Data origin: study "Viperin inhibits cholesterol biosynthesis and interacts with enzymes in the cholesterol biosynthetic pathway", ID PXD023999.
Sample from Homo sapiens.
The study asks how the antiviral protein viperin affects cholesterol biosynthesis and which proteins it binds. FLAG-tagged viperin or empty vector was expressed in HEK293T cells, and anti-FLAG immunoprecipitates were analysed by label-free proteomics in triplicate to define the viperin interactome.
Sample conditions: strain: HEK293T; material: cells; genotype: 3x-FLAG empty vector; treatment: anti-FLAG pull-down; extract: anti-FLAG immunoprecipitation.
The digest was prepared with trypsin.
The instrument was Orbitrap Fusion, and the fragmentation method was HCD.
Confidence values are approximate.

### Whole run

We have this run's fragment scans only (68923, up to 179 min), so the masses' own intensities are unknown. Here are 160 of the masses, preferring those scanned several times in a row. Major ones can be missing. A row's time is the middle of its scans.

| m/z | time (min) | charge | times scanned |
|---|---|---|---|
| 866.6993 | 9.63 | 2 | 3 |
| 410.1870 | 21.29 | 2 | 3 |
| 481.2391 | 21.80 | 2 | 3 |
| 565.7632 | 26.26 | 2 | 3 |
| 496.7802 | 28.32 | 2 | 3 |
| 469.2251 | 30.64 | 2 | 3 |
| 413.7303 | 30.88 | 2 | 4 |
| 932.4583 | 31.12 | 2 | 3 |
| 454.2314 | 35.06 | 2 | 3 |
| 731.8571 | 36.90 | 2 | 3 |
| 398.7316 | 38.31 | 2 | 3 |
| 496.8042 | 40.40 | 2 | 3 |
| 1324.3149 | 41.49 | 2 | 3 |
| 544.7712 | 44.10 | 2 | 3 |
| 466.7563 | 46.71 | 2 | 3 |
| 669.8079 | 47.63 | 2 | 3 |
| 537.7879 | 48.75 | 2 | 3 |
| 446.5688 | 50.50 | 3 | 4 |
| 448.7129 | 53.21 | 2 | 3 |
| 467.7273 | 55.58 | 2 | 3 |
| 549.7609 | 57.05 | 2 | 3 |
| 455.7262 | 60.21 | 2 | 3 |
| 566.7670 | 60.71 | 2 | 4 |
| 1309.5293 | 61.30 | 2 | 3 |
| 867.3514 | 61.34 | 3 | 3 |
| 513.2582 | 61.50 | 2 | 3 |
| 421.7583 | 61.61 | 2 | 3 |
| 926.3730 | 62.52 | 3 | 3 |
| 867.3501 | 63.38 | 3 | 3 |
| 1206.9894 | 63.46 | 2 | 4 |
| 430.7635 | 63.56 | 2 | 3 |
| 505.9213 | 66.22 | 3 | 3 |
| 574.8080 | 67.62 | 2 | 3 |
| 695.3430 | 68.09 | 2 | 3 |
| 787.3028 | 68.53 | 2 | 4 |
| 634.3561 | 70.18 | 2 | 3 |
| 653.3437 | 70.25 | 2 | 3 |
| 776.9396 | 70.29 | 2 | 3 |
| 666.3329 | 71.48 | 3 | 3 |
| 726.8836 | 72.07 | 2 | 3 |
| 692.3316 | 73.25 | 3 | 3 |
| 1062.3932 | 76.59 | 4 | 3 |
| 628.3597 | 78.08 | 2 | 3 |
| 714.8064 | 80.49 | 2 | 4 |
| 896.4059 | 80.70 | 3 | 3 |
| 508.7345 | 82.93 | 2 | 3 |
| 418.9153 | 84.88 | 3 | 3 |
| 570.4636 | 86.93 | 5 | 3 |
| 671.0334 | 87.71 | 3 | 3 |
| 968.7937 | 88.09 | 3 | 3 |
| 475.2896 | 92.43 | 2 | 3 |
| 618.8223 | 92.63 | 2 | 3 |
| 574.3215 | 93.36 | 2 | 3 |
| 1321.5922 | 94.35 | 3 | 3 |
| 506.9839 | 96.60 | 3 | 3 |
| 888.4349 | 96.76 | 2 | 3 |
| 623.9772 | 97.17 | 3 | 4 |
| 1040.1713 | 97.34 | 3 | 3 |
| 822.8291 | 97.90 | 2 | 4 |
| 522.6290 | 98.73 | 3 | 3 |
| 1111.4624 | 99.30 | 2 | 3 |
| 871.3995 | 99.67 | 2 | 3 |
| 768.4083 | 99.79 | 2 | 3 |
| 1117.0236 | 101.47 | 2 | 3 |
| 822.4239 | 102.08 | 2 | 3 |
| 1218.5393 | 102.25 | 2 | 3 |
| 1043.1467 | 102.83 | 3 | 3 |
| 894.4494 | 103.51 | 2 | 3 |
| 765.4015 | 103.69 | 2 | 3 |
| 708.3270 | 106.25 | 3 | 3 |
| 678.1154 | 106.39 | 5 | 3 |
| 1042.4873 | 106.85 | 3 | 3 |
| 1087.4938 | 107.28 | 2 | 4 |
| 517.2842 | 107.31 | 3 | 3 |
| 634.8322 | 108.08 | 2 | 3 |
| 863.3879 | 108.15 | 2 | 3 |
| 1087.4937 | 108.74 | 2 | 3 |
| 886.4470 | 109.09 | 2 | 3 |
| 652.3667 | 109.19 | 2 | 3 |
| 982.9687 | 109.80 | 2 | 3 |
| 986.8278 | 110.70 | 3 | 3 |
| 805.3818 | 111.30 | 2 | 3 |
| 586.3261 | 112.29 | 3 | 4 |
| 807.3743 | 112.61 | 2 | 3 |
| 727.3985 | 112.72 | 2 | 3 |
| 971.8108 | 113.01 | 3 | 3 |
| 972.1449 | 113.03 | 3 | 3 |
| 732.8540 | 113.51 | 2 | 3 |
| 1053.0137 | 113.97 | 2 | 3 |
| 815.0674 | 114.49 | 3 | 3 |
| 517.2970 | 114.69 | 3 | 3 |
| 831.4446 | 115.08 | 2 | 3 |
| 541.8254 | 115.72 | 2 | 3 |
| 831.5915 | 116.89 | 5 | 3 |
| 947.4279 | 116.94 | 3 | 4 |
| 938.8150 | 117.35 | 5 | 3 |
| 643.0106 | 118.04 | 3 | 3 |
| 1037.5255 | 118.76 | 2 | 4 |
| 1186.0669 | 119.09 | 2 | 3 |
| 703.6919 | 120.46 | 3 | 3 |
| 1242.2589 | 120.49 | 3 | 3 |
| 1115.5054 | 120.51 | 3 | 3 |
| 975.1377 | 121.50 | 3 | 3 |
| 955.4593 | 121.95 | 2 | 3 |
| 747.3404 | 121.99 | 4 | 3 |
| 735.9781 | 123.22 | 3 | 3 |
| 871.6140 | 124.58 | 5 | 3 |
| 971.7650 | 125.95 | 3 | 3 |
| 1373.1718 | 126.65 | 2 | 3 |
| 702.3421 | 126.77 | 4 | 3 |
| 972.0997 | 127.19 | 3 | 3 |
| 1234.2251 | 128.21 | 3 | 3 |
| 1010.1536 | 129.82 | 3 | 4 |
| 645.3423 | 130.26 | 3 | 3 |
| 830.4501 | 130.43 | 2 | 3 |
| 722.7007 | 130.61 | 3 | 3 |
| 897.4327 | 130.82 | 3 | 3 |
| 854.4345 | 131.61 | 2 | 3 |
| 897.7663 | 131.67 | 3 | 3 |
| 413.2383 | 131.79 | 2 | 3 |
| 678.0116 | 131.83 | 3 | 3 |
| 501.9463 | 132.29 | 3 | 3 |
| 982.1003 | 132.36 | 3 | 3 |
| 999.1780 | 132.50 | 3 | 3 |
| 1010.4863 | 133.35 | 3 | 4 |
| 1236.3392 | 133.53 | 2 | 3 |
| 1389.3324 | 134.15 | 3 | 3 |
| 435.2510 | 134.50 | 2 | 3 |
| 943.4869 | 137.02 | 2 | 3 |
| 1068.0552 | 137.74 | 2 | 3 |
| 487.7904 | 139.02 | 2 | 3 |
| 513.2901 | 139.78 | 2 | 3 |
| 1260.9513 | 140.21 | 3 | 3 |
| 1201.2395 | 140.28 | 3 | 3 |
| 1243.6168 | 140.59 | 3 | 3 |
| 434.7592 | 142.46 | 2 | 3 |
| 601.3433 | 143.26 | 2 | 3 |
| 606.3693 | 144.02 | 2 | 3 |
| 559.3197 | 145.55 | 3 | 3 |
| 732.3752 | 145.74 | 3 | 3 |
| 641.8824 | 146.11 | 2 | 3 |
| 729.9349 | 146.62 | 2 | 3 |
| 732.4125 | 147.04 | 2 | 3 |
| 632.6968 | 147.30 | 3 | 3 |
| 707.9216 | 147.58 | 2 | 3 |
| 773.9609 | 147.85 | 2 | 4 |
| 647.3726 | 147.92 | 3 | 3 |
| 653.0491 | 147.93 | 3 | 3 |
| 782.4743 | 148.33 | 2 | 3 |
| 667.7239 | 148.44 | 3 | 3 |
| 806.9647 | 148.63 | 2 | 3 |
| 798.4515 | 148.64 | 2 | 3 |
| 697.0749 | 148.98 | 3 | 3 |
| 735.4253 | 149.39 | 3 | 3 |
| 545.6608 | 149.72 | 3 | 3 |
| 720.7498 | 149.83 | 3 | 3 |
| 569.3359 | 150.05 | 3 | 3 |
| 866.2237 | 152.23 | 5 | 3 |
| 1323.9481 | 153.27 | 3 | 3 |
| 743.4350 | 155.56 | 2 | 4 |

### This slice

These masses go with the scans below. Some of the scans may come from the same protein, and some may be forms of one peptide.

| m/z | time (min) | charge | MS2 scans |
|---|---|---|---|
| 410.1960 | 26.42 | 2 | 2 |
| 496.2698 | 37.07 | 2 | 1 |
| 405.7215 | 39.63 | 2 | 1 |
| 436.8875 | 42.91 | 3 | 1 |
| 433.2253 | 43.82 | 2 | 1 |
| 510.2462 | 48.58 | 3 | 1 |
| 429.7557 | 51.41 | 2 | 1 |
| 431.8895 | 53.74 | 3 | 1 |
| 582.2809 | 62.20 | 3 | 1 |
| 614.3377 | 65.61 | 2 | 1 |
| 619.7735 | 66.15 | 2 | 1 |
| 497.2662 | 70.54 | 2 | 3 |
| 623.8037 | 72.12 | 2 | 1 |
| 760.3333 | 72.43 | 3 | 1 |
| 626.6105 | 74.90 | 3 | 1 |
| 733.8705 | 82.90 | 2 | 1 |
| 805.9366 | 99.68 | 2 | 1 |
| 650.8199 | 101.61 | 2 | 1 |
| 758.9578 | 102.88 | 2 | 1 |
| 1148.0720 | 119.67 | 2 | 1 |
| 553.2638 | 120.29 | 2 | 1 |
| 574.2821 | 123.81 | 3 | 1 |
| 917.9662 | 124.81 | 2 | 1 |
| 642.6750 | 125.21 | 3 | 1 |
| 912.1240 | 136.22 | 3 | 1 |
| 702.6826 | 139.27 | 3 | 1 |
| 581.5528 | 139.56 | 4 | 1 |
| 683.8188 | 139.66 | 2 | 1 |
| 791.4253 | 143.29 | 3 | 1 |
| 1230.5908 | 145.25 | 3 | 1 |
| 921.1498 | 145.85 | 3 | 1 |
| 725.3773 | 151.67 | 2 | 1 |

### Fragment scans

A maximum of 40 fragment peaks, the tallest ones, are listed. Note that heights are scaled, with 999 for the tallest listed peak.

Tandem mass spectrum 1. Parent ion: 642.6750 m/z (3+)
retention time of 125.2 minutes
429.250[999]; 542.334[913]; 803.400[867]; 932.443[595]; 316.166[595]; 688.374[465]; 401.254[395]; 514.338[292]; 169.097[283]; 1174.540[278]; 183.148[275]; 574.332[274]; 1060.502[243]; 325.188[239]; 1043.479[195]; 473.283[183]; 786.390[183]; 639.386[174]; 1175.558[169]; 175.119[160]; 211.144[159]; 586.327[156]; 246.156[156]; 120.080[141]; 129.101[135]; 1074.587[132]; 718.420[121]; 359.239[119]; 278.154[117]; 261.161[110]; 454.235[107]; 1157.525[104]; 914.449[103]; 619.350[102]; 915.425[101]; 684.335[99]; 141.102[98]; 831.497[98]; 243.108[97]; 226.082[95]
Fragment assignments: 120.080 is immonium F | 141.102 is a2 | 169.097 is b2 | 175.119 is y1 | 183.148 is internal LP-CO | 211.144 is internal LP | 243.108 is internal NQ | 246.156 is y2 | 261.161 is internal FL | 316.166 is b3 | 325.188 is internal PLN | 359.239 is y3 | 401.254 is a4 | 429.250 is b4 | 473.283 is y4 | 514.338 is a5 | 542.334 is b5 | 574.332 is y5 | 639.386 is b6 | 684.335 is y12-NH3++ | 688.374 is y6 | 803.400 is y7 | 915.425 is y8-NH3 | 932.443 is y8 | 1043.479 is y9-NH3 | 1060.502 is y9 | 1157.525 is y10-NH3 | 1174.540 is y10
Top hit: PAFLLPLNQEDNTNLAR [confident, 99%]

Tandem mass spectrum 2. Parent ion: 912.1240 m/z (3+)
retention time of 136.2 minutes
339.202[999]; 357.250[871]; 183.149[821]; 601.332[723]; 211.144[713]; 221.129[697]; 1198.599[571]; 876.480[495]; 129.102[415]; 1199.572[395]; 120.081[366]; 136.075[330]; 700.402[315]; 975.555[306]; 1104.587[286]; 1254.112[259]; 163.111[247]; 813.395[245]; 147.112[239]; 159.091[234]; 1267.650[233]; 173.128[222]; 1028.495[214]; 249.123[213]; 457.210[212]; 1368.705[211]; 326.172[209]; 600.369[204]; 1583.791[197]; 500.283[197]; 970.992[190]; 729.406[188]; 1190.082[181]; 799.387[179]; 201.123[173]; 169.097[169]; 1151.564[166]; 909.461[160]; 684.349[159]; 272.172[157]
Fragment assignments: 120.081 is immonium F | 129.102 is y1-H2O | 136.075 is immonium Y | 147.112 is y1 | 183.149 is a2 | 211.144 is b2 | 326.172 is internal DPI | 339.202 is b3 | 357.250 is y3 | 457.210 is internal PLMD | 600.369 is y5 | 729.406 is y6 | 876.480 is y7 | 909.461 is b8 | 975.555 is y8 | 1104.587 is y9 | 1151.564 is b10 | 1190.082 is y20-NH3++ | 1198.599 is y20++ | 1254.112 is y21-NH3++ | 1267.650 is y10 | 1368.705 is y11 | 1583.791 is y13
Top hit: PLQPLMDNLESQTYEVFEKDPIK [confident, 99%]

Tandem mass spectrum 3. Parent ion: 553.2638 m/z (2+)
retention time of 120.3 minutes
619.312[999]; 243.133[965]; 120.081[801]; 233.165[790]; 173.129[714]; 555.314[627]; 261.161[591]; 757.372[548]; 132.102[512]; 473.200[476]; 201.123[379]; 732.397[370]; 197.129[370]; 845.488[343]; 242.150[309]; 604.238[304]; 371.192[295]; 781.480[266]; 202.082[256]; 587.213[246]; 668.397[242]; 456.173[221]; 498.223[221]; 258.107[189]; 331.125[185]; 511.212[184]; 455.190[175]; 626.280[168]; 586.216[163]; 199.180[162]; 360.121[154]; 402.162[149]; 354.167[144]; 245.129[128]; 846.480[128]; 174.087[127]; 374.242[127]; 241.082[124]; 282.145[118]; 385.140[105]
Fragment assignments: 132.102 is y1 | 174.087 is a2 | 202.082 is b2 | 243.133 is y2-H2O | 331.125 is b3 | 371.192 is y3-H2O | 385.140 is b4-NH3 | 402.162 is b4 | 455.190 is b5-H2O | 456.173 is b5-NH3 | 473.200 is b5 | 587.213 is b6-NH3 | 604.238 is b6
Top hit: NSEAAMLQEL [confident, 99%]

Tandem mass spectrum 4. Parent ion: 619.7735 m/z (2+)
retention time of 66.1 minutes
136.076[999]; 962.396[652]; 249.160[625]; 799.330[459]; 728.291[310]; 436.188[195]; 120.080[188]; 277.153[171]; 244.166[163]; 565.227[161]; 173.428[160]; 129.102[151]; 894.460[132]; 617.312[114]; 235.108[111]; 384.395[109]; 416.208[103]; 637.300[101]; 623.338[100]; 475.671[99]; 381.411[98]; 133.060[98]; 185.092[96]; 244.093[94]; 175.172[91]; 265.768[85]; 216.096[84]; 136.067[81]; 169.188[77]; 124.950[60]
Fragment assignments: 129.102 is y1-H2O | 136.076 is immonium Y | 235.108 is internal YA | 249.160 is a2 | 277.153 is b2 | 436.188 is y3 | 565.227 is y4 | 728.291 is y5 | 799.330 is y6 | 962.396 is y7
Top hit: YLYAYEC[Carbamidomethyl]EK [confident, 99%]

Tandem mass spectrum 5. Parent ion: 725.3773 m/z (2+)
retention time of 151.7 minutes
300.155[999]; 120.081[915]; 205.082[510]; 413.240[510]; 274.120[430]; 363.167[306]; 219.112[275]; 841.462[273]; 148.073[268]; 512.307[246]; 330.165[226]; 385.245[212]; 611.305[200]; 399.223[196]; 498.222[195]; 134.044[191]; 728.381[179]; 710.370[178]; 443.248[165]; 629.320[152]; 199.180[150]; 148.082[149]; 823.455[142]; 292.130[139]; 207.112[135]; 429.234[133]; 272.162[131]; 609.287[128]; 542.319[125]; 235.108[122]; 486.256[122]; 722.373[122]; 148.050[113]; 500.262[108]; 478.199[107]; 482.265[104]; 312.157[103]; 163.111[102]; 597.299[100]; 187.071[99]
Fragment assignments: 120.081 is immonium F | 134.044 is y1 | 187.071 is b2 | 205.082 is y2 | 207.112 is internal SF-CO | 219.112 is internal FA | 235.108 is internal SF | 272.162 is a3 | 274.120 is internal GSF-H2O | 292.130 is internal GSF | 300.155 is b3 | 312.157 is internal SEL-H2O | 330.165 is internal SEL | 363.167 is internal GSFA | 385.245 is a4 | 413.240 is b4 | 429.234 is internal IVSE | 443.248 is internal SELL | 512.307 is b5 | 609.287 is y6 | 710.370 is b7-H2O | 722.373 is y7 | 728.381 is b7 | 823.455 is b8-H2O | 841.462 is b8
Top hit: ADIIVSELLGSFAD [confident, 99%]

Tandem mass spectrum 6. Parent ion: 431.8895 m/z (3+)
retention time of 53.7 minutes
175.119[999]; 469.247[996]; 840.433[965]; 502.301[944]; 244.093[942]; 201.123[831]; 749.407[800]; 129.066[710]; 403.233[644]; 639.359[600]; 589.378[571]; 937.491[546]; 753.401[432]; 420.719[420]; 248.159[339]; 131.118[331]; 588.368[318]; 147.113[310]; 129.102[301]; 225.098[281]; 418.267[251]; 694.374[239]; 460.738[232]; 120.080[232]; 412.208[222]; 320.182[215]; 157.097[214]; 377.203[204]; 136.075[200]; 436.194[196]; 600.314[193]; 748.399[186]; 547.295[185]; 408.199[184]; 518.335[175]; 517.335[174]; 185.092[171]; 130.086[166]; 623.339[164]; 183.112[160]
Fragment assignments: 129.066 is b2 | 157.097 is internal PS-CO | 175.119 is y1 | 185.092 is internal PS | 244.093 is b3 | 320.182 is y5++ | 377.203 is y6++ | 403.233 is y3 | 412.208 is y7-NH3++ | 420.719 is y7++ | 436.194 is internal PSNH | 460.738 is y8-NH3++ | 469.247 is y8++ | 502.301 is y4 | 639.359 is y5 | 753.401 is y6 | 840.433 is y7 | 937.491 is y8
Top hit: GADLPSNHVIDR [confident, 99%]

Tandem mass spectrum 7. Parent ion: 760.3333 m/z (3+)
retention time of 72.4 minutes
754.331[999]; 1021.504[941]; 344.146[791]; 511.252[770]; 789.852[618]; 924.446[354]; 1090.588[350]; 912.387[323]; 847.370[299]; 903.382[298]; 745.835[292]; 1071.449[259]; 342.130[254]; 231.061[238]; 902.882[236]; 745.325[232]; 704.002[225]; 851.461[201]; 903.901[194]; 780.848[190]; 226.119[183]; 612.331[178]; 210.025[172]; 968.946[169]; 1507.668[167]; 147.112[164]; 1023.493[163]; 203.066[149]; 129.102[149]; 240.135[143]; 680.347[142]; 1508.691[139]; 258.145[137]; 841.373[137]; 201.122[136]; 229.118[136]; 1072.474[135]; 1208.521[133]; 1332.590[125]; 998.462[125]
Fragment assignments: 129.102 is y1-H2O | 147.112 is y1 | 201.122 is internal DI-CO | 203.066 is a2 | 229.118 is internal DI | 231.061 is b2 | 258.145 is y2-H2O | 344.146 is b3 | 745.325 is y13-H2O++ | 754.331 is y13++ | 780.848 is y14-H2O++ | 789.852 is y14++ | 841.373 is y7 | 847.370 is y15++ | 902.882 is y16-H2O++ | 903.382 is y16-NH3++ | 1071.449 is y9 | 1507.668 is y13
Top hit: DDIIEN[Deamidated]APTTHTEEYSGEEK [probable, 90%]

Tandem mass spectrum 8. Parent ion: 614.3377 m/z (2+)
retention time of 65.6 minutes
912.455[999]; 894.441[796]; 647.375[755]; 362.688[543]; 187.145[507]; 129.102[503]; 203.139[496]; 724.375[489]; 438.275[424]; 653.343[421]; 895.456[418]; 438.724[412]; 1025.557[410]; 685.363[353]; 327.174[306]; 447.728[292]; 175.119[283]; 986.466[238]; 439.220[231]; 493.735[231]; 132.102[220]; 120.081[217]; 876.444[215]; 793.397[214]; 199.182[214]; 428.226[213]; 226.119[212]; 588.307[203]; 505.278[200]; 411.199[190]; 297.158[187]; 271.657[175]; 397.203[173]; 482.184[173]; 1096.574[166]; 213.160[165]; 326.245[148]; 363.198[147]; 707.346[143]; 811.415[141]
Fragment assignments: 132.102 is y1 | 203.139 is y2 | 226.119 is internal PQ | 297.158 is b4-NH3 | 327.174 is b7++ | 362.688 is b8++ | 397.203 is b9-H2O++ | 411.199 is b5-NH3 | 428.226 is b5 | 447.728 is b10-H2O++ | 653.343 is b7 | 707.346 is b8-NH3 | 724.375 is b8 | 793.397 is b9-H2O | 811.415 is b9 | 894.441 is b10-H2O | 912.455 is b10 | 1096.574 is b12
Top hit: KGAGNPQASTLAL [confident, 99%]

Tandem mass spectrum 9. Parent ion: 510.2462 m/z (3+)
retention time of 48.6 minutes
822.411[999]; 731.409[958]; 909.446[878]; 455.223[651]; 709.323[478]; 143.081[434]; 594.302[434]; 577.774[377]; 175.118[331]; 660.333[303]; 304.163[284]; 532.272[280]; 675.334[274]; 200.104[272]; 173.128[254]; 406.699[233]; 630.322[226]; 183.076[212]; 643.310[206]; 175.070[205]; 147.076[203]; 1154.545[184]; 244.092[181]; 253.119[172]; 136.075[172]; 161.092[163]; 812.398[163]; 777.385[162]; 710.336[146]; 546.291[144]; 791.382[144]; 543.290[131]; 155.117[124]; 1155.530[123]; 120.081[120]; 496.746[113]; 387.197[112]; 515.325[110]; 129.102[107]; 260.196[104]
Fragment assignments: 147.076 is a2 | 175.070 is b2 | 175.118 is y1 | 244.092 is b3-H2O | 304.163 is y2 | 406.699 is y6++ | 455.223 is y7++ | 496.746 is y8-H2O++ | 546.291 is y4 | 577.774 is y10++ | 675.334 is y5 | 812.398 is y6 | 909.446 is y7 | 1154.545 is y10
Top hit: SSSLGSTPHEELER [confident, 99%]

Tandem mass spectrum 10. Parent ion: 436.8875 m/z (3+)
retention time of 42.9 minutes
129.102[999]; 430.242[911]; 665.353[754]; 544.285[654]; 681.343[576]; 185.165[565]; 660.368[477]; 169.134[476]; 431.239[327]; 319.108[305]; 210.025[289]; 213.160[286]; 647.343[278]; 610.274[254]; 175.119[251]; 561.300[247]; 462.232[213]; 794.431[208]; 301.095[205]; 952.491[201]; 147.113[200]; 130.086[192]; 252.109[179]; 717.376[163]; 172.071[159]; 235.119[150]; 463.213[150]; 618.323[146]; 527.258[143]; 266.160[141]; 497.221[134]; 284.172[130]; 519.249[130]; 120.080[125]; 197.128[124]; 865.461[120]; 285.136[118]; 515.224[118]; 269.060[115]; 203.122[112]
Fragment assignments: 169.134 is a2 | 175.119 is y1 | 197.128 is b2 | 301.095 is internal C[Carbamidomethyl]SA-H2O | 319.108 is internal C[Carbamidomethyl]SA | 430.242 is y4 | 497.221 is b5-H2O | 515.224 is b5 | 527.258 is y5-NH3 | 544.285 is y5 | 681.343 is y6 | 794.431 is y7 | 865.461 is y8 | 952.491 is y9
Top hit: PVC[Carbamidomethyl]SAIHNPTGR [confident, 99%]

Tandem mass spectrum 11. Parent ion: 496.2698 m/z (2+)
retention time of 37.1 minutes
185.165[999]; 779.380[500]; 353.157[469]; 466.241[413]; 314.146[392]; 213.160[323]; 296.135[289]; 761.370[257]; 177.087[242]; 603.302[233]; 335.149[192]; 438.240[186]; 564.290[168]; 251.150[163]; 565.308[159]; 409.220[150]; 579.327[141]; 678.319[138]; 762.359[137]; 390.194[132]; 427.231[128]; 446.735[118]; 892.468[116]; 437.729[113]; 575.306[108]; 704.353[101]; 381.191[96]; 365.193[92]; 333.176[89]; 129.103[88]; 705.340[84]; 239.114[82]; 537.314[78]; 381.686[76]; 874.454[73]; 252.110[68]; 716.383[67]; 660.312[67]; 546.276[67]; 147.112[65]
Fragment assignments: 177.087 is y2 | 185.165 is a2 | 213.160 is b2 | 239.114 is internal HT | 251.150 is internal HI | 252.110 is internal NH | 296.135 is y3-H2O | 314.146 is y3 | 335.149 is internal TNH-H2O | 353.157 is internal TNH | 365.193 is internal NHI | 381.191 is y7-H2O++ | 390.194 is y7++ | 409.220 is y4-H2O | 427.231 is y4 | 437.729 is y8-H2O++ | 446.735 is y8++ | 466.241 is internal LTNH | 537.314 is a5 | 546.276 is y5-H2O | 564.290 is y5 | 565.308 is b5 | 761.370 is y7-H2O | 762.359 is y7-NH3 | 779.380 is y7 | 874.454 is y8-H2O | 892.468 is y8
Top hit: VLTNHIHTG [confident, 99%]

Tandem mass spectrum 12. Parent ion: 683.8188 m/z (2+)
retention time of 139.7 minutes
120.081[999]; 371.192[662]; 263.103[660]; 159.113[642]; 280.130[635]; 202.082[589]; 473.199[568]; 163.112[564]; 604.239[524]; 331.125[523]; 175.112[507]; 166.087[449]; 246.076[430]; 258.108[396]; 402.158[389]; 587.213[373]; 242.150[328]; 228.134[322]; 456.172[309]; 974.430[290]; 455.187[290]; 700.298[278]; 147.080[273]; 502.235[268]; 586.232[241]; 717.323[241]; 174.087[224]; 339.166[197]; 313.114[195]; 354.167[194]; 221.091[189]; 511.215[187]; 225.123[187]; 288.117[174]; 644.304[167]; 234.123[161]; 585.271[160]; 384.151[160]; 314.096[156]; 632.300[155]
Relative to scan 3, the neutral mass is about 261.11 Da heavier. Recurring here: scan 3's b2, b3, b4, b5 and b6.
Fragment assignments: 120.081 is immonium F | 166.087 is y1 | 174.087 is a2 | 202.082 is b2 | 228.134 is internal LN | 242.150 is internal LQ | 258.108 is internal QE | 263.103 is y2-NH3 | 280.130 is y2 | 288.117 is internal SEA | 313.114 is b3-H2O | 314.096 is b3-NH3 | 331.125 is b3 | 371.192 is internal LQE | 384.151 is b4-H2O | 402.158 is b4 | 455.187 is b5-H2O | 456.172 is b5-NH3 | 473.199 is b5 | 502.235 is internal MLQE | 586.232 is b6-H2O | 587.213 is b6-NH3 | 604.239 is b6 | 632.300 is y5-H2O | 700.298 is b7-NH3 | 717.323 is b7 | 974.430 is b9
Top hit: NSEAAMLQELNF [confident, 99%]

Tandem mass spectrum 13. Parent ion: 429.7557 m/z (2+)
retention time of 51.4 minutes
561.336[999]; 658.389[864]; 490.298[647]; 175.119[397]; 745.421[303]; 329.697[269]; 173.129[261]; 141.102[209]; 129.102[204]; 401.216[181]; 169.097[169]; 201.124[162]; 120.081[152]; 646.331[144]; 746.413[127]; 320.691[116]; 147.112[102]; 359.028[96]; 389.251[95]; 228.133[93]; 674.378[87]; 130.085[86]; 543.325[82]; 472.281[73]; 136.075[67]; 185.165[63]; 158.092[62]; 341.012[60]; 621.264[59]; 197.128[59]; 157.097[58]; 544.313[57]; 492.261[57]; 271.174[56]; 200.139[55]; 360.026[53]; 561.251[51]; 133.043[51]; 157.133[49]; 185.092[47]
Fragment assignments: 141.102 is internal PA-CO | 157.097 is internal SP-CO | 158.092 is y1-NH3 | 169.097 is internal PA | 173.129 is a2 | 175.119 is y1 | 185.092 is internal SP | 201.124 is b2 | 271.174 is y2-NH3 | 320.691 is y6-H2O++ | 329.697 is y6++ | 389.251 is y3 | 490.298 is y4 | 543.325 is y5-H2O | 544.313 is y5-NH3 | 561.336 is y5 | 658.389 is y6 | 745.421 is y7
Top hit: ISPATTLR [confident, 99%]

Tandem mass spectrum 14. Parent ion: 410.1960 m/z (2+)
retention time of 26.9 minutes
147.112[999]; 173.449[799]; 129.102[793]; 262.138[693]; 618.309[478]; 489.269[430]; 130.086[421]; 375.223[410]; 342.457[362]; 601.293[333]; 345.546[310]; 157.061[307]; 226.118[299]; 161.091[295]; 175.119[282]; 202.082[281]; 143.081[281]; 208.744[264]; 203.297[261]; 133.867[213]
Fragment assignments: 129.102 is y1-H2O | 130.086 is y1-NH3 | 147.112 is y1 | 202.082 is b2 | 262.138 is y2 | 375.223 is y3 | 489.269 is y4 | 618.309 is y5
Top hit: SNENLDK [confident, 99%]

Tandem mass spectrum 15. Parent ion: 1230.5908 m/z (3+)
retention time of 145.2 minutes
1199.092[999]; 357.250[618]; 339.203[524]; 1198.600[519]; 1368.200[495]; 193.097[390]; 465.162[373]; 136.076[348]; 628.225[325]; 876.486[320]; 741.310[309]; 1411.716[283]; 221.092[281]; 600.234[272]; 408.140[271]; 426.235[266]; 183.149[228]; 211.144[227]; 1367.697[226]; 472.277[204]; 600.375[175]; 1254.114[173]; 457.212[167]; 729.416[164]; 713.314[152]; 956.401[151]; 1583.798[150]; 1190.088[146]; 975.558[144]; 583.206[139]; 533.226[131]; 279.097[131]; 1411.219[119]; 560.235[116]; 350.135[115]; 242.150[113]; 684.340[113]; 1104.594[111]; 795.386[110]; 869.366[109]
Against scan 2, this peptide measures about 955.40 Da heavier. Recurring here: scan 2's y3, y5, y6, y7, y8, y9, y13 and y20++.
Fragment assignments: 136.076 is immonium Y | 183.149 is internal PL-CO | 193.097 is a2 | 211.144 is internal PL | 221.092 is b2 | 242.150 is internal LQ | 279.097 is internal DY | 339.203 is internal PLQ | 350.135 is b3 | 357.250 is y3 | 408.140 is internal YED | 426.235 is internal LQSP | 457.212 is internal PLMD | 465.162 is b4 | 472.277 is y4 | 600.234 is a5 | 600.375 is y5 | 628.225 is b5 | 684.340 is internal PLMDNL | 713.314 is a6 | 729.416 is y6 | 741.310 is b6 | 869.366 is b7 | 876.486 is y7 | 956.401 is b8 | 975.558 is y8 | 1104.594 is y9 | 1190.088 is y20-NH3++ | 1198.600 is y20++ | 1199.092 is y20++ isotope | 1254.114 is y21-NH3++ | 1367.697 is y23++ | 1368.200 is y23++ isotope | 1583.798 is y13
Top hit: GYEDYLQSPLQPLMDNLESQTYEVFEKDPIK [confident, 99%]

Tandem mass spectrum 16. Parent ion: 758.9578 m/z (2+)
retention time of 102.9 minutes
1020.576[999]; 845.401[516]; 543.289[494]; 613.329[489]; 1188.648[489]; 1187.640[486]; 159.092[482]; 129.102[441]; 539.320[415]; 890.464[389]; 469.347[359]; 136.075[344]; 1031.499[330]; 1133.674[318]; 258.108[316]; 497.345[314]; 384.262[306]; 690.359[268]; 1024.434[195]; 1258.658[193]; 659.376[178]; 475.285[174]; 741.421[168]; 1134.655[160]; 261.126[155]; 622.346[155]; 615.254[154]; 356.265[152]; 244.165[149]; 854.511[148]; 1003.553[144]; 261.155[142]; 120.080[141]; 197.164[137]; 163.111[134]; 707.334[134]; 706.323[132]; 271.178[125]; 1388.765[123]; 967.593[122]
Fragment assignments: 120.080 is immonium F | 129.102 is y1-H2O | 261.155 is y2 | 271.178 is b3 | 356.265 is a4 | 384.262 is b4 | 475.285 is y4 | 497.345 is b5 | 622.346 is y5 | 659.376 is internal PTSIFL | 1003.553 is y9-NH3 | 1020.576 is y9 | 1133.674 is y10
Top hit: KAAILPTSIFLTNK [probable, 90%]

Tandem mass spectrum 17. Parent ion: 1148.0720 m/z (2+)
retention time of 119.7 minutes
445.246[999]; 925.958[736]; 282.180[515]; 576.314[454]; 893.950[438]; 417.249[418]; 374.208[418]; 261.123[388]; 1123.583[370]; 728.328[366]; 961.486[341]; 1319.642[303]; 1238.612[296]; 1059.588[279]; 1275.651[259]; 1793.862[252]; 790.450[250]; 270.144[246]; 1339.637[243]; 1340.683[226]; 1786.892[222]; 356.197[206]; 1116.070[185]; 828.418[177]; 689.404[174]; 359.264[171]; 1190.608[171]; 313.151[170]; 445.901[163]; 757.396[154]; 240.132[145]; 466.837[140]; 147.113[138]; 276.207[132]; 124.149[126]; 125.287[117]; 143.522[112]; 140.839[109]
Fragment assignments: 147.113 is y1 | 261.123 is b2 | 282.180 is internal PLA | 356.197 is b3-H2O | 359.264 is y3 | 374.208 is b3 | 417.249 is a4 | 445.246 is b4 | 576.314 is y5 | 689.404 is y6 | 790.450 is y7 | 925.958 is y18++ | 961.486 is y19++
Top hit: YPLAPVC[Carbamidomethyl]GDTTGSSVTLGC[Carbamidomethyl]LVK [probable, 90%]

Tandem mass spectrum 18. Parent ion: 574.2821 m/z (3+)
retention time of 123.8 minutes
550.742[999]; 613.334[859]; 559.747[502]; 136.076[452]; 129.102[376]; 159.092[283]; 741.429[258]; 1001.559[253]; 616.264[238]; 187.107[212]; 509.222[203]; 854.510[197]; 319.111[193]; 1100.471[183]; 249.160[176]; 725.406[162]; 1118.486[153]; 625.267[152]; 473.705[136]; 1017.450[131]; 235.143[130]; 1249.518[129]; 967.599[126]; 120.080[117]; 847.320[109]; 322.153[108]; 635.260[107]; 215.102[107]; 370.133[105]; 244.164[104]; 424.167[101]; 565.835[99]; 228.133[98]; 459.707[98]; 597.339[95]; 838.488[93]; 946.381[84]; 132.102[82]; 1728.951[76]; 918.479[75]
Fragment assignments: 132.102 is y1 | 424.167 is b8++ | 473.705 is b9++ | 509.222 is b10++ | 550.742 is b11-H2O++ | 559.747 is b11++ | 616.264 is b12-H2O++ | 625.267 is b12++ | 635.260 is b6 | 1017.450 is b10 | 1100.471 is b11-H2O | 1118.486 is b11 | 1249.518 is b12
Top hit: TSGHDHPDVATMLNIL [probable, 90%]

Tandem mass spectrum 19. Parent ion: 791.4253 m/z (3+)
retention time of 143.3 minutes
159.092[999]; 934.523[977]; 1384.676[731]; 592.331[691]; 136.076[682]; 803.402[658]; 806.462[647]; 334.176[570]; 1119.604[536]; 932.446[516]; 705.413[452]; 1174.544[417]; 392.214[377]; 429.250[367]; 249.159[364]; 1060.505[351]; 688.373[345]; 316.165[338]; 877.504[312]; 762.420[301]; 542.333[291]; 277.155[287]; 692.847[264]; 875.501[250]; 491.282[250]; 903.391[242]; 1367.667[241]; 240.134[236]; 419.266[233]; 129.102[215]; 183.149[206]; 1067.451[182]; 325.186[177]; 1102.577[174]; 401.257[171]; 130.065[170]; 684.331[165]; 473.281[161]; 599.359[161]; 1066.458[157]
Relative to scan 1, this peptide measures about 446.25 Da heavier. Shared peaks include that scan's y4, y6, y7, y8, y9 and y10. Shifted by that mass: that scan's b3 to 762.420 (b7 here), b4 to 875.501 (b8 here).
Fragment assignments: 136.076 is immonium Y | 249.159 is a2 | 277.155 is b2 | 316.165 is b3-H2O | 325.186 is internal PLN | 334.176 is b3 | 429.250 is b4-H2O | 473.281 is y4 | 542.333 is internal PAFLL | 684.331 is y12-NH3++ | 688.373 is y6 | 692.847 is y12++ | 762.420 is b7 | 803.402 is y7 | 875.501 is b8 | 932.446 is y8 | 1060.505 is y9 | 1174.544 is y10 | 1367.667 is y12-NH3 | 1384.676 is y12
Top hit: YLGLPAFLLPLNQEDNTNLAR [confident, 99%]

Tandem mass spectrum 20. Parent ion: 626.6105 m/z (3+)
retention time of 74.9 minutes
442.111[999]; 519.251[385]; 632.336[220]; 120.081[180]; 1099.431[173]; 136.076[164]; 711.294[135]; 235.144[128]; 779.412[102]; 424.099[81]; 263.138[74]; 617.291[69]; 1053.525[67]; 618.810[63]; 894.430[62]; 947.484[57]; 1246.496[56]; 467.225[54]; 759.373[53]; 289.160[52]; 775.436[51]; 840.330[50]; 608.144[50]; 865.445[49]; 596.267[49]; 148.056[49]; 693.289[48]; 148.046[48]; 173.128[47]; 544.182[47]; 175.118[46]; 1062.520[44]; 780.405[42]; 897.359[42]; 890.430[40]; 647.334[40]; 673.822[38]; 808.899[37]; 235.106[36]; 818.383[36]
Fragment assignments: 120.081 is immonium F | 175.118 is y1 | 289.160 is y2 | 467.225 is b4 | 519.251 is y4 | 596.267 is b5 | 632.336 is y5 | 693.289 is b6-H2O | 711.294 is b6 | 779.412 is y6 | 840.330 is b7 | 894.430 is y7 | 897.359 is b8 | 1246.496 is b11
Top hit: HSLEEDEGSDFITENR [confident, 99%]

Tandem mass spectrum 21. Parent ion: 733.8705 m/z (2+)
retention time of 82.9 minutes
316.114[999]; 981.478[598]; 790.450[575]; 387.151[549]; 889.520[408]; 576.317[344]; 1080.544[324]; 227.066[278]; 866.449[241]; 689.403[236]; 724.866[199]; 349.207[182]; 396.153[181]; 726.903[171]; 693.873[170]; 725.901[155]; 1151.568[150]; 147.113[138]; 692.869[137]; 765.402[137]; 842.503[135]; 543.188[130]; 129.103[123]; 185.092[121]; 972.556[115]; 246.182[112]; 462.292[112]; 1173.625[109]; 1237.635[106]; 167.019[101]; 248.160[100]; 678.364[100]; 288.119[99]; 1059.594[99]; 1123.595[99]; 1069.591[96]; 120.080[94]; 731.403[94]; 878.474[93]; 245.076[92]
Fragment assignments: 129.103 is y1-H2O | 147.113 is y1 | 246.182 is y2 | 576.317 is y5 | 689.403 is y6 | 724.866 is precursor-H2O++ | 790.450 is y7 | 889.520 is y8 | 972.556 is y9-CH4SO | 1059.594 is y10-CH4SO | 1123.595 is y10 | 1173.625 is y11-CH4SO | 1237.635 is y11
Top hit: QTNSM[Oxidation]VTLGC[Carbamidomethyl]LVK [confident, 99%]

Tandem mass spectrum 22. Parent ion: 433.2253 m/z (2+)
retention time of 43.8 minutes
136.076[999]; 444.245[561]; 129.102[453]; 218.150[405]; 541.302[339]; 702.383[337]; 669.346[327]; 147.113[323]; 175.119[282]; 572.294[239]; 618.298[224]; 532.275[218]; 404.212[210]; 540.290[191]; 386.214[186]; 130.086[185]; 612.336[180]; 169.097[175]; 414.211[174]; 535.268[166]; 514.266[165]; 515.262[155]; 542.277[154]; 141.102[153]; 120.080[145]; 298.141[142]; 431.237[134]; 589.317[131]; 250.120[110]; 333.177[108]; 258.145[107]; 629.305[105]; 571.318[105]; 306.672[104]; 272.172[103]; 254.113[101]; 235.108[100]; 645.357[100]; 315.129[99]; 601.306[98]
Fragment assignments: 129.102 is y1-H2O | 130.086 is y1-NH3 | 136.076 is immonium Y | 147.113 is y1 | 218.150 is y2 | 315.129 is internal QAD | 333.177 is y3 | 404.212 is y4 | 514.266 is y5-H2O | 515.262 is b5-H2O | 532.275 is y5 | 645.357 is y6 | 702.383 is y7
Top hit: YGIQADAK [confident, 99%]

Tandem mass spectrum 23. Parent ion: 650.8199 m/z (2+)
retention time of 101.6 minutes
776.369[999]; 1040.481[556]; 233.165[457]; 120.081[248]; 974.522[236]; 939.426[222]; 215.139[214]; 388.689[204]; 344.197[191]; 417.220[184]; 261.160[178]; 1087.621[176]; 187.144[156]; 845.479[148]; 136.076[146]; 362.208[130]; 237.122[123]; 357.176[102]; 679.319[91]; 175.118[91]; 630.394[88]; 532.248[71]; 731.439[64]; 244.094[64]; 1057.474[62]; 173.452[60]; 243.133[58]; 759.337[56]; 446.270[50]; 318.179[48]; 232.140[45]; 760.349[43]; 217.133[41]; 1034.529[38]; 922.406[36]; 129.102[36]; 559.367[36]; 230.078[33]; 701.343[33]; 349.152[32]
Fragment assignments: 120.081 is immonium F | 136.076 is immonium Y | 175.118 is y1 | 233.165 is a2 | 244.094 is internal DQ | 261.160 is b2 | 344.197 is b3-H2O | 362.208 is b3 | 388.689 is y6++ | 417.220 is y3 | 532.248 is y4 | 679.319 is y5 | 759.337 is y6-NH3 | 776.369 is y6 | 922.406 is y7-NH3 | 939.426 is y7 | 1040.481 is y8
Top hit: FITYPFDQNR [confident, 99%]
Likely co-fragmented peptide: TLLENTAITIGR (2+, m/z 651.37): 215.139 is b2 | 232.140 is y2 | 446.270 is y4 | 630.394 is y6 | 731.439 is y7 | 845.479 is y8 | 974.522 is y9

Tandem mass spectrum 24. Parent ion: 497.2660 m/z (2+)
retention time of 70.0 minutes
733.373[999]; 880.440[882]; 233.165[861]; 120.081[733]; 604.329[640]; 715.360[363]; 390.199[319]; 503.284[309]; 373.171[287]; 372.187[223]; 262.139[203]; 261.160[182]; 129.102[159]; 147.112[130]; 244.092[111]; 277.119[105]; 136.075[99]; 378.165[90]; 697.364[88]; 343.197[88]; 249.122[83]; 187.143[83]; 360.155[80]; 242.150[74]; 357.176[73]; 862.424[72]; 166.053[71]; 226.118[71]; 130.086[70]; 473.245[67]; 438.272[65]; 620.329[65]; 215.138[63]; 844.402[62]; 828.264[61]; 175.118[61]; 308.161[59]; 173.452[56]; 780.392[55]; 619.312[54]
Fragment assignments: 120.081 is immonium F | 129.102 is y1-H2O | 130.086 is y1-NH3 | 147.112 is y1 | 187.143 is internal TL-CO | 215.138 is internal TL | 233.165 is a2 | 242.150 is internal LQ | 244.092 is internal QD | 249.122 is internal FE-CO | 261.160 is b2 | 262.139 is y2 | 277.119 is internal FE | 343.197 is internal TLQ | 357.176 is internal LQD | 360.155 is internal FET-H2O | 372.187 is b3-H2O | 373.171 is y3-NH3 | 378.165 is internal FET | 390.199 is b3 | 473.245 is b4-H2O | 503.284 is y4 | 604.329 is b5 | 715.360 is b6-NH3 | 733.373 is y6 | 862.424 is y7-H2O | 880.440 is y7
Top hit: IFETLQDK [confident, 99%]

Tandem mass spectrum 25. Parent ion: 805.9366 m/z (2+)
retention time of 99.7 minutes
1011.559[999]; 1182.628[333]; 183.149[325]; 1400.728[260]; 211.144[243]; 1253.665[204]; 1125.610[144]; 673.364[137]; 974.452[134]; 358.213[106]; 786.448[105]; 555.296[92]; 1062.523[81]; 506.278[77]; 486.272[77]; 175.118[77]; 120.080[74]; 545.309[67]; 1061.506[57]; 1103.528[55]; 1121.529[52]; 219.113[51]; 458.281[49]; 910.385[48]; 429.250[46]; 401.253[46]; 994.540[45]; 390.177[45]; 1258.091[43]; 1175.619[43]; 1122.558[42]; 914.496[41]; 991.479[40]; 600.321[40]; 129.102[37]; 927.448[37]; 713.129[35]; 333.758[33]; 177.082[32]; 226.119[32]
Fragment assignments: 120.080 is immonium F | 175.118 is y1 | 183.149 is a2 | 211.144 is b2 | 219.113 is internal FA | 226.119 is internal PQ | 358.213 is b3 | 390.177 is internal FAGN | 401.253 is a4 | 429.250 is b4 | 458.281 is a5 | 486.272 is b5 | 506.278 is y8++ | 545.309 is y4 | 600.321 is b6 | 673.364 is y5 | 786.448 is y6 | 914.496 is y7 | 994.540 is y8-NH3 | 1011.559 is y8 | 1125.610 is y9 | 1182.628 is y10 | 1253.665 is y11 | 1400.728 is y12
Top hit: PLFAGNPQLQEQLR [confident, 99%]

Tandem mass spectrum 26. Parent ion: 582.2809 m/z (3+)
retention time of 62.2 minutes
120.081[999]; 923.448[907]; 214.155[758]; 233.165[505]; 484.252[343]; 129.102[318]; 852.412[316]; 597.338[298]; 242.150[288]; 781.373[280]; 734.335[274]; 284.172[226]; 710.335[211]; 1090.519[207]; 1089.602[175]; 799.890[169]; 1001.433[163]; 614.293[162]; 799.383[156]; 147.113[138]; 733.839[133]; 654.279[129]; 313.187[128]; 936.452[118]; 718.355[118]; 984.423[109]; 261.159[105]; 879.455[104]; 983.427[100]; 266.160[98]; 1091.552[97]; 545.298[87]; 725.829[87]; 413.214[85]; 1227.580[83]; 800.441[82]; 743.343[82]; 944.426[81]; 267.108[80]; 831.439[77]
Fragment assignments: 120.081 is immonium F | 129.102 is y1-H2O | 147.113 is y1 | 214.155 is internal LQ-CO | 233.165 is a2 | 242.150 is internal LQ | 261.159 is b2 | 266.160 is y2-H2O | 267.108 is internal EH | 284.172 is y2 | 413.214 is y3 | 484.252 is y4 | 597.338 is y5 | 614.293 is y11++ | 733.839 is y13-H2O++ | 734.335 is y13-NH3++ | 781.373 is b7-H2O | 799.383 is b7 | 831.439 is y7 | 983.427 is b9-H2O | 984.423 is b9-H2O isotope | 1001.433 is b9 | 1090.519 is y10 | 1227.580 is y11
Top hit: FLQEHGSDSFLAEHK [confident, 99%]

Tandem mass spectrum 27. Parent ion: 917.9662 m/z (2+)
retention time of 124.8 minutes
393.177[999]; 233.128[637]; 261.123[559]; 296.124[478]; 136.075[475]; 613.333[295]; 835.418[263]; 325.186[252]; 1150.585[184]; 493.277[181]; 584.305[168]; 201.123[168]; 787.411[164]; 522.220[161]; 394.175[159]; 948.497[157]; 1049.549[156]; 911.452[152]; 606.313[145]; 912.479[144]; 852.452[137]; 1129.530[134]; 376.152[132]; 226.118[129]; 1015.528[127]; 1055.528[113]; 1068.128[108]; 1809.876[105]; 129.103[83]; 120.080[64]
Fragment assignments: no assignments
Top hit: none found

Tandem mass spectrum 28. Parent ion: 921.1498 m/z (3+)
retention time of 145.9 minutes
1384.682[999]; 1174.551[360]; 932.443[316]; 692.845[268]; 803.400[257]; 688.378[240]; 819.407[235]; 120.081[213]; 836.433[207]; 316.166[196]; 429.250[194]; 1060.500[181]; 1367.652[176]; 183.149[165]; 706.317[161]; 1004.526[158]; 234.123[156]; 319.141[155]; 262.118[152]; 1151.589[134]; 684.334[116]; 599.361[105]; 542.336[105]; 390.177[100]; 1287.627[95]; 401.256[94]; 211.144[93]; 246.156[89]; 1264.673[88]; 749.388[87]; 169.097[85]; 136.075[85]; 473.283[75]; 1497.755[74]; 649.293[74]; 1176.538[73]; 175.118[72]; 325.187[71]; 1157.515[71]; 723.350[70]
Against scan 19, the neutral mass is about 389.17 Da heavier. Recurring here: that scan's y4, y6, y7, y8, y9, y10, y12 and y12++. Shifted by that mass: that scan's b3 to 723.350 (b7 here), b7 to 1151.589 (b11 here), b8 to 1264.673 (b12 here).
Fragment assignments: 120.081 is immonium F | 136.075 is immonium Y | 169.097 is internal PA | 175.118 is y1 | 183.149 is internal LP-CO | 211.144 is internal LP | 234.123 is a2 | 246.156 is y2 | 262.118 is b2 | 316.166 is internal PAF | 319.141 is b3 | 325.187 is internal PLN | 390.177 is b4 | 429.250 is internal LPAF | 473.283 is y4 | 542.336 is internal PAFLL | 649.293 is b6-NH3 | 684.334 is y12-NH3++ | 688.378 is y6 | 692.845 is y12++ | 706.317 is b7-NH3 | 723.350 is b7 | 749.388 is y13++ | 803.400 is y7 | 819.407 is b8-NH3 | 836.433 is b8 | 932.443 is y8 | 1004.526 is b10 | 1060.500 is y9 | 1151.589 is b11 | 1157.515 is y10-NH3 | 1174.551 is y10 | 1264.673 is b12 | 1287.627 is y11 | 1367.652 is y12-NH3 | 1384.682 is y12 | 1497.755 is y13
Top hit: NFGAYLGLPAFLLPLNQEDNTNLAR [confident, 99%]

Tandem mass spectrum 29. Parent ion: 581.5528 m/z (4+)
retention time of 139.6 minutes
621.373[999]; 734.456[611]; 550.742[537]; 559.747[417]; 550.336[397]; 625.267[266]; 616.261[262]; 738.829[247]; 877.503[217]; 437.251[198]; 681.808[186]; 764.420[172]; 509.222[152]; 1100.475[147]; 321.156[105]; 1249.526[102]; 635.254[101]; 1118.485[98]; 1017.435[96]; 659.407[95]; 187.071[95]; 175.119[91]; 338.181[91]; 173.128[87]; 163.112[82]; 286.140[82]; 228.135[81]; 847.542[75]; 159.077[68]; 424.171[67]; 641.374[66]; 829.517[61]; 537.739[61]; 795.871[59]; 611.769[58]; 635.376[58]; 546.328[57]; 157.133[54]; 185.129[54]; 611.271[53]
Against scan 18, this peptide measures about 602.36 Da heavier. The peaks in common include that scan's b6, b8++, b10, b10++, b11, b11++, b12 and b12++. Shifted by that mass: scan 18's y1 to 734.456 (y6 here).
Fragment assignments: 157.133 is internal LA-CO | 175.119 is y1 | 185.129 is internal LA | 228.135 is internal LN | 286.140 is internal DVA | 321.156 is y2-NH3 | 338.181 is y2 | 424.171 is b8++ | 437.251 is y3 | 509.222 is b10++ | 550.336 is y4 | 550.742 is b11-H2O++ | 559.747 is b11++ | 616.261 is b12-H2O++ | 621.373 is y5 | 625.267 is b12++ | 635.254 is b6 | 681.808 is b13++ | 734.456 is y6 | 738.829 is b14++ | 847.542 is y7 | 1017.435 is b10 | 1100.475 is b11-H2O | 1118.485 is b11 | 1249.526 is b12
Top hit: TSGHDHPDVATMLNILALVYR [confident, 99%]

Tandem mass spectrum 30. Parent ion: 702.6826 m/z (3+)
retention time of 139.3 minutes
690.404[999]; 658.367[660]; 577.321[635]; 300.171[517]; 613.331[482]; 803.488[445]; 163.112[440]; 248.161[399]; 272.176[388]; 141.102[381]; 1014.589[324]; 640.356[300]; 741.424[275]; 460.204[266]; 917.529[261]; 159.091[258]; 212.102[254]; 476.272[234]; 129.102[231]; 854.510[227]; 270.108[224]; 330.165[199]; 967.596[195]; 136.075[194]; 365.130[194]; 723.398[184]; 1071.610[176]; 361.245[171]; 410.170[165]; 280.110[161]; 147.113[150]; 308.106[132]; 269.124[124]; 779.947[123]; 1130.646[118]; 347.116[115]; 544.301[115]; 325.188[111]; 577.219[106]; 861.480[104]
Fragment assignments: no assignments
Top hit: not identified

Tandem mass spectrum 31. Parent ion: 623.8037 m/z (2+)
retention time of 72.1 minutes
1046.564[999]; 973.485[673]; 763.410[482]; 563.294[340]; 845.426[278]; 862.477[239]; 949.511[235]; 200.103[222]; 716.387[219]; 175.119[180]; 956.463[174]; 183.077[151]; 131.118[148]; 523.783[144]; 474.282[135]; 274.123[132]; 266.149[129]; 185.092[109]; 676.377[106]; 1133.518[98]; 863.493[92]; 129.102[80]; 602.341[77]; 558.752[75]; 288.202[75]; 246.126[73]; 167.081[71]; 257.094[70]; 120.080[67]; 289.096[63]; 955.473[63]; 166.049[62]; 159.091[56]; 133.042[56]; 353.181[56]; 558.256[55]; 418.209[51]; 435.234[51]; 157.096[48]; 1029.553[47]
Fragment assignments: 133.042 is immonium C(cam) | 159.091 is immonium W | 175.119 is y1 | 246.126 is a2 | 274.123 is b2 | 288.202 is y2 | 474.282 is y3 | 558.256 is y8-H2O++ | 558.752 is y8-NH3++ | 602.341 is y4 | 716.387 is y5 | 845.426 is y6 | 955.473 is y7-H2O | 956.463 is y7-NH3 | 973.485 is y7 | 1133.518 is y8
Top hit: LC[Carbamidomethyl]QENQWLR [confident, 99%]
Likely co-fragmented peptide: AQPSVSLGAPYR (2+, m/z 623.33): 200.103 is b2 | 435.234 is y3 | 563.294 is y5 | 676.377 is y6 | 763.410 is y7 | 862.477 is y8 | 949.511 is y9 | 1046.564 is y10

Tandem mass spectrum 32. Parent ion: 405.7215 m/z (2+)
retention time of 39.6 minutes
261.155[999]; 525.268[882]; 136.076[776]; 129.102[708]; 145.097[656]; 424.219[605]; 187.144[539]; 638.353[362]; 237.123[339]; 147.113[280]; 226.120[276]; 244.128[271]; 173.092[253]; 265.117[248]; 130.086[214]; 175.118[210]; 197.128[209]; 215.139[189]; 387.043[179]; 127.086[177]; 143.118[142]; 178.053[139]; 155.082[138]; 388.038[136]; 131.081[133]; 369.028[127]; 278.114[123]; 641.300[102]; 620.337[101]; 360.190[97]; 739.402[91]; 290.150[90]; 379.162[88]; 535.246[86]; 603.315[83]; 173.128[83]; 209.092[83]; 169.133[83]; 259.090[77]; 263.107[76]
Fragment assignments: 129.102 is y1-H2O | 130.086 is y1-NH3 | 136.076 is immonium Y | 145.097 is a2 | 147.113 is y1 | 155.082 is b2-H2O | 173.092 is b2 | 187.144 is internal TL-CO | 197.128 is internal TL-H2O | 215.139 is internal TL | 237.123 is internal TY-CO | 244.128 is y2-NH3 | 261.155 is y2 | 265.117 is internal TY | 278.114 is internal YN | 379.162 is internal TYN | 424.219 is y3 | 525.268 is y4 | 620.337 is y5-H2O | 638.353 is y5 | 739.402 is y6
Top hit: ATLTYNK [confident, 99%]

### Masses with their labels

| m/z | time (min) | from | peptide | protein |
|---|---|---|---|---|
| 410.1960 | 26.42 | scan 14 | SNENLDK | FYTTD1 |
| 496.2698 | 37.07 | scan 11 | VLTNHIHTG | PRMT5 |
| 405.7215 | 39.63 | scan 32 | ATLTYNK | FYTTD1 |
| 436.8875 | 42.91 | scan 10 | PVC[Carbamidomethyl]SAIHNPTGR | PRMT5 |
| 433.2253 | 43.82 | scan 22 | YGIQADAK | FERMT2 |
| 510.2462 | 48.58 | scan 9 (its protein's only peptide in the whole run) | SSSLGSTPHEELER | EIF4ENIF1 (rests on one peptide) |
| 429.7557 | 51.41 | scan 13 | ISPATTLR | ARID3B |
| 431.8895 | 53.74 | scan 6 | GADLPSNHVIDR | PRMT5 |
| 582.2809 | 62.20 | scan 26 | FLQEHGSDSFLAEHK | FKBP3 |
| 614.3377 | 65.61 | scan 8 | KGAGNPQASTLAL | TCOF1 |
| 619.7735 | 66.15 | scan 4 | YLYAYEC[Carbamidomethyl]EK | ARID3B |
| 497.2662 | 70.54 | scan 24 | IFETLQDK | TFIP11 |
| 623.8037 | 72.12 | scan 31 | LC[Carbamidomethyl]QENQWLR | KLC1 (or a close relative) |
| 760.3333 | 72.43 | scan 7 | DDIIEN[Deamidated]APTTHTEEYSGEEK | PRMT5 |
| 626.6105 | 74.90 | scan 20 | HSLEEDEGSDFITENR | TXLNG |
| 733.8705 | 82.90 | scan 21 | QTNSM[Oxidation]VTLGC[Carbamidomethyl]LVK | - |
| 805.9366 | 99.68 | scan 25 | PLFAGNPQLQEQLR | UBQLN4 |
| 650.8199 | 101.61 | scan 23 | FITYPFDQNR | PAF1 |
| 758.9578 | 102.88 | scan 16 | KAAILPTSIFLTNK | PRMT5 |
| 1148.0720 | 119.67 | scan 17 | YPLAPVC[Carbamidomethyl]GDTTGSSVTLGC[Carbamidomethyl]LVK | - |
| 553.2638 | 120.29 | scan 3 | NSEAAMLQEL | PRMT5 |
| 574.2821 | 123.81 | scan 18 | TSGHDHPDVATMLNIL | KLC1 (or a close relative) |
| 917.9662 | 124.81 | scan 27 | no label | - |
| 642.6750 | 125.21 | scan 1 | PAFLLPLNQEDNTNLAR | PRMT5 |
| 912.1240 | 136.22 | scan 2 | PLQPLMDNLESQTYEVFEKDPIK | PRMT5 |
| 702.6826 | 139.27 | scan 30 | no label | - |
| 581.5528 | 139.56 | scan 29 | TSGHDHPDVATMLNILALVYR | KLC1 (or a close relative) |
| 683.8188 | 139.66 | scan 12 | NSEAAMLQELNF | PRMT5 |
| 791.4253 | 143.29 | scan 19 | YLGLPAFLLPLNQEDNTNLAR | PRMT5 |
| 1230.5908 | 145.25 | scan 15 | GYEDYLQSPLQPLMDNLESQTYEVFEKDPIK | PRMT5 |
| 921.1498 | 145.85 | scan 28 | NFGAYLGLPAFLLPLNQEDNTNLAR | PRMT5 |
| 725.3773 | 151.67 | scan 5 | ADIIVSELLGSFAD | PRMT5 |

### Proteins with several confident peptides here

- Scans 1, 2, 3, 5, 6, 7, 10, 11, 12, 15, 16, 19 and 28: 13 peptides of Protein arginine N-methyltransferase 5 (PRMT5, O14744). These scans cover residues 102-145, 165-184, 209-220, 227-240, 303-333, 429-442 and 620-631 of its 637 residues.
- Scans 4 and 13: 2 peptides of AT-rich interactive domain-containing protein 3B (ARID3B, Q8IVW6). These scans cover residues 298-306 and 380-387 of its 561 residues.
- Scans 14 and 32: 2 peptides of UAP56-interacting factor (FYTTD1, Q96QD9). These scans cover residues 23-29 and 303-309 of its 318 residues.
- Scans 18, 29 and 31: 3 peptides of Kinesin light chain 1 (KLC1, Q07866). These scans cover residues 113-121 and 246-266 of its 573 residues. Each could also come from a close relative.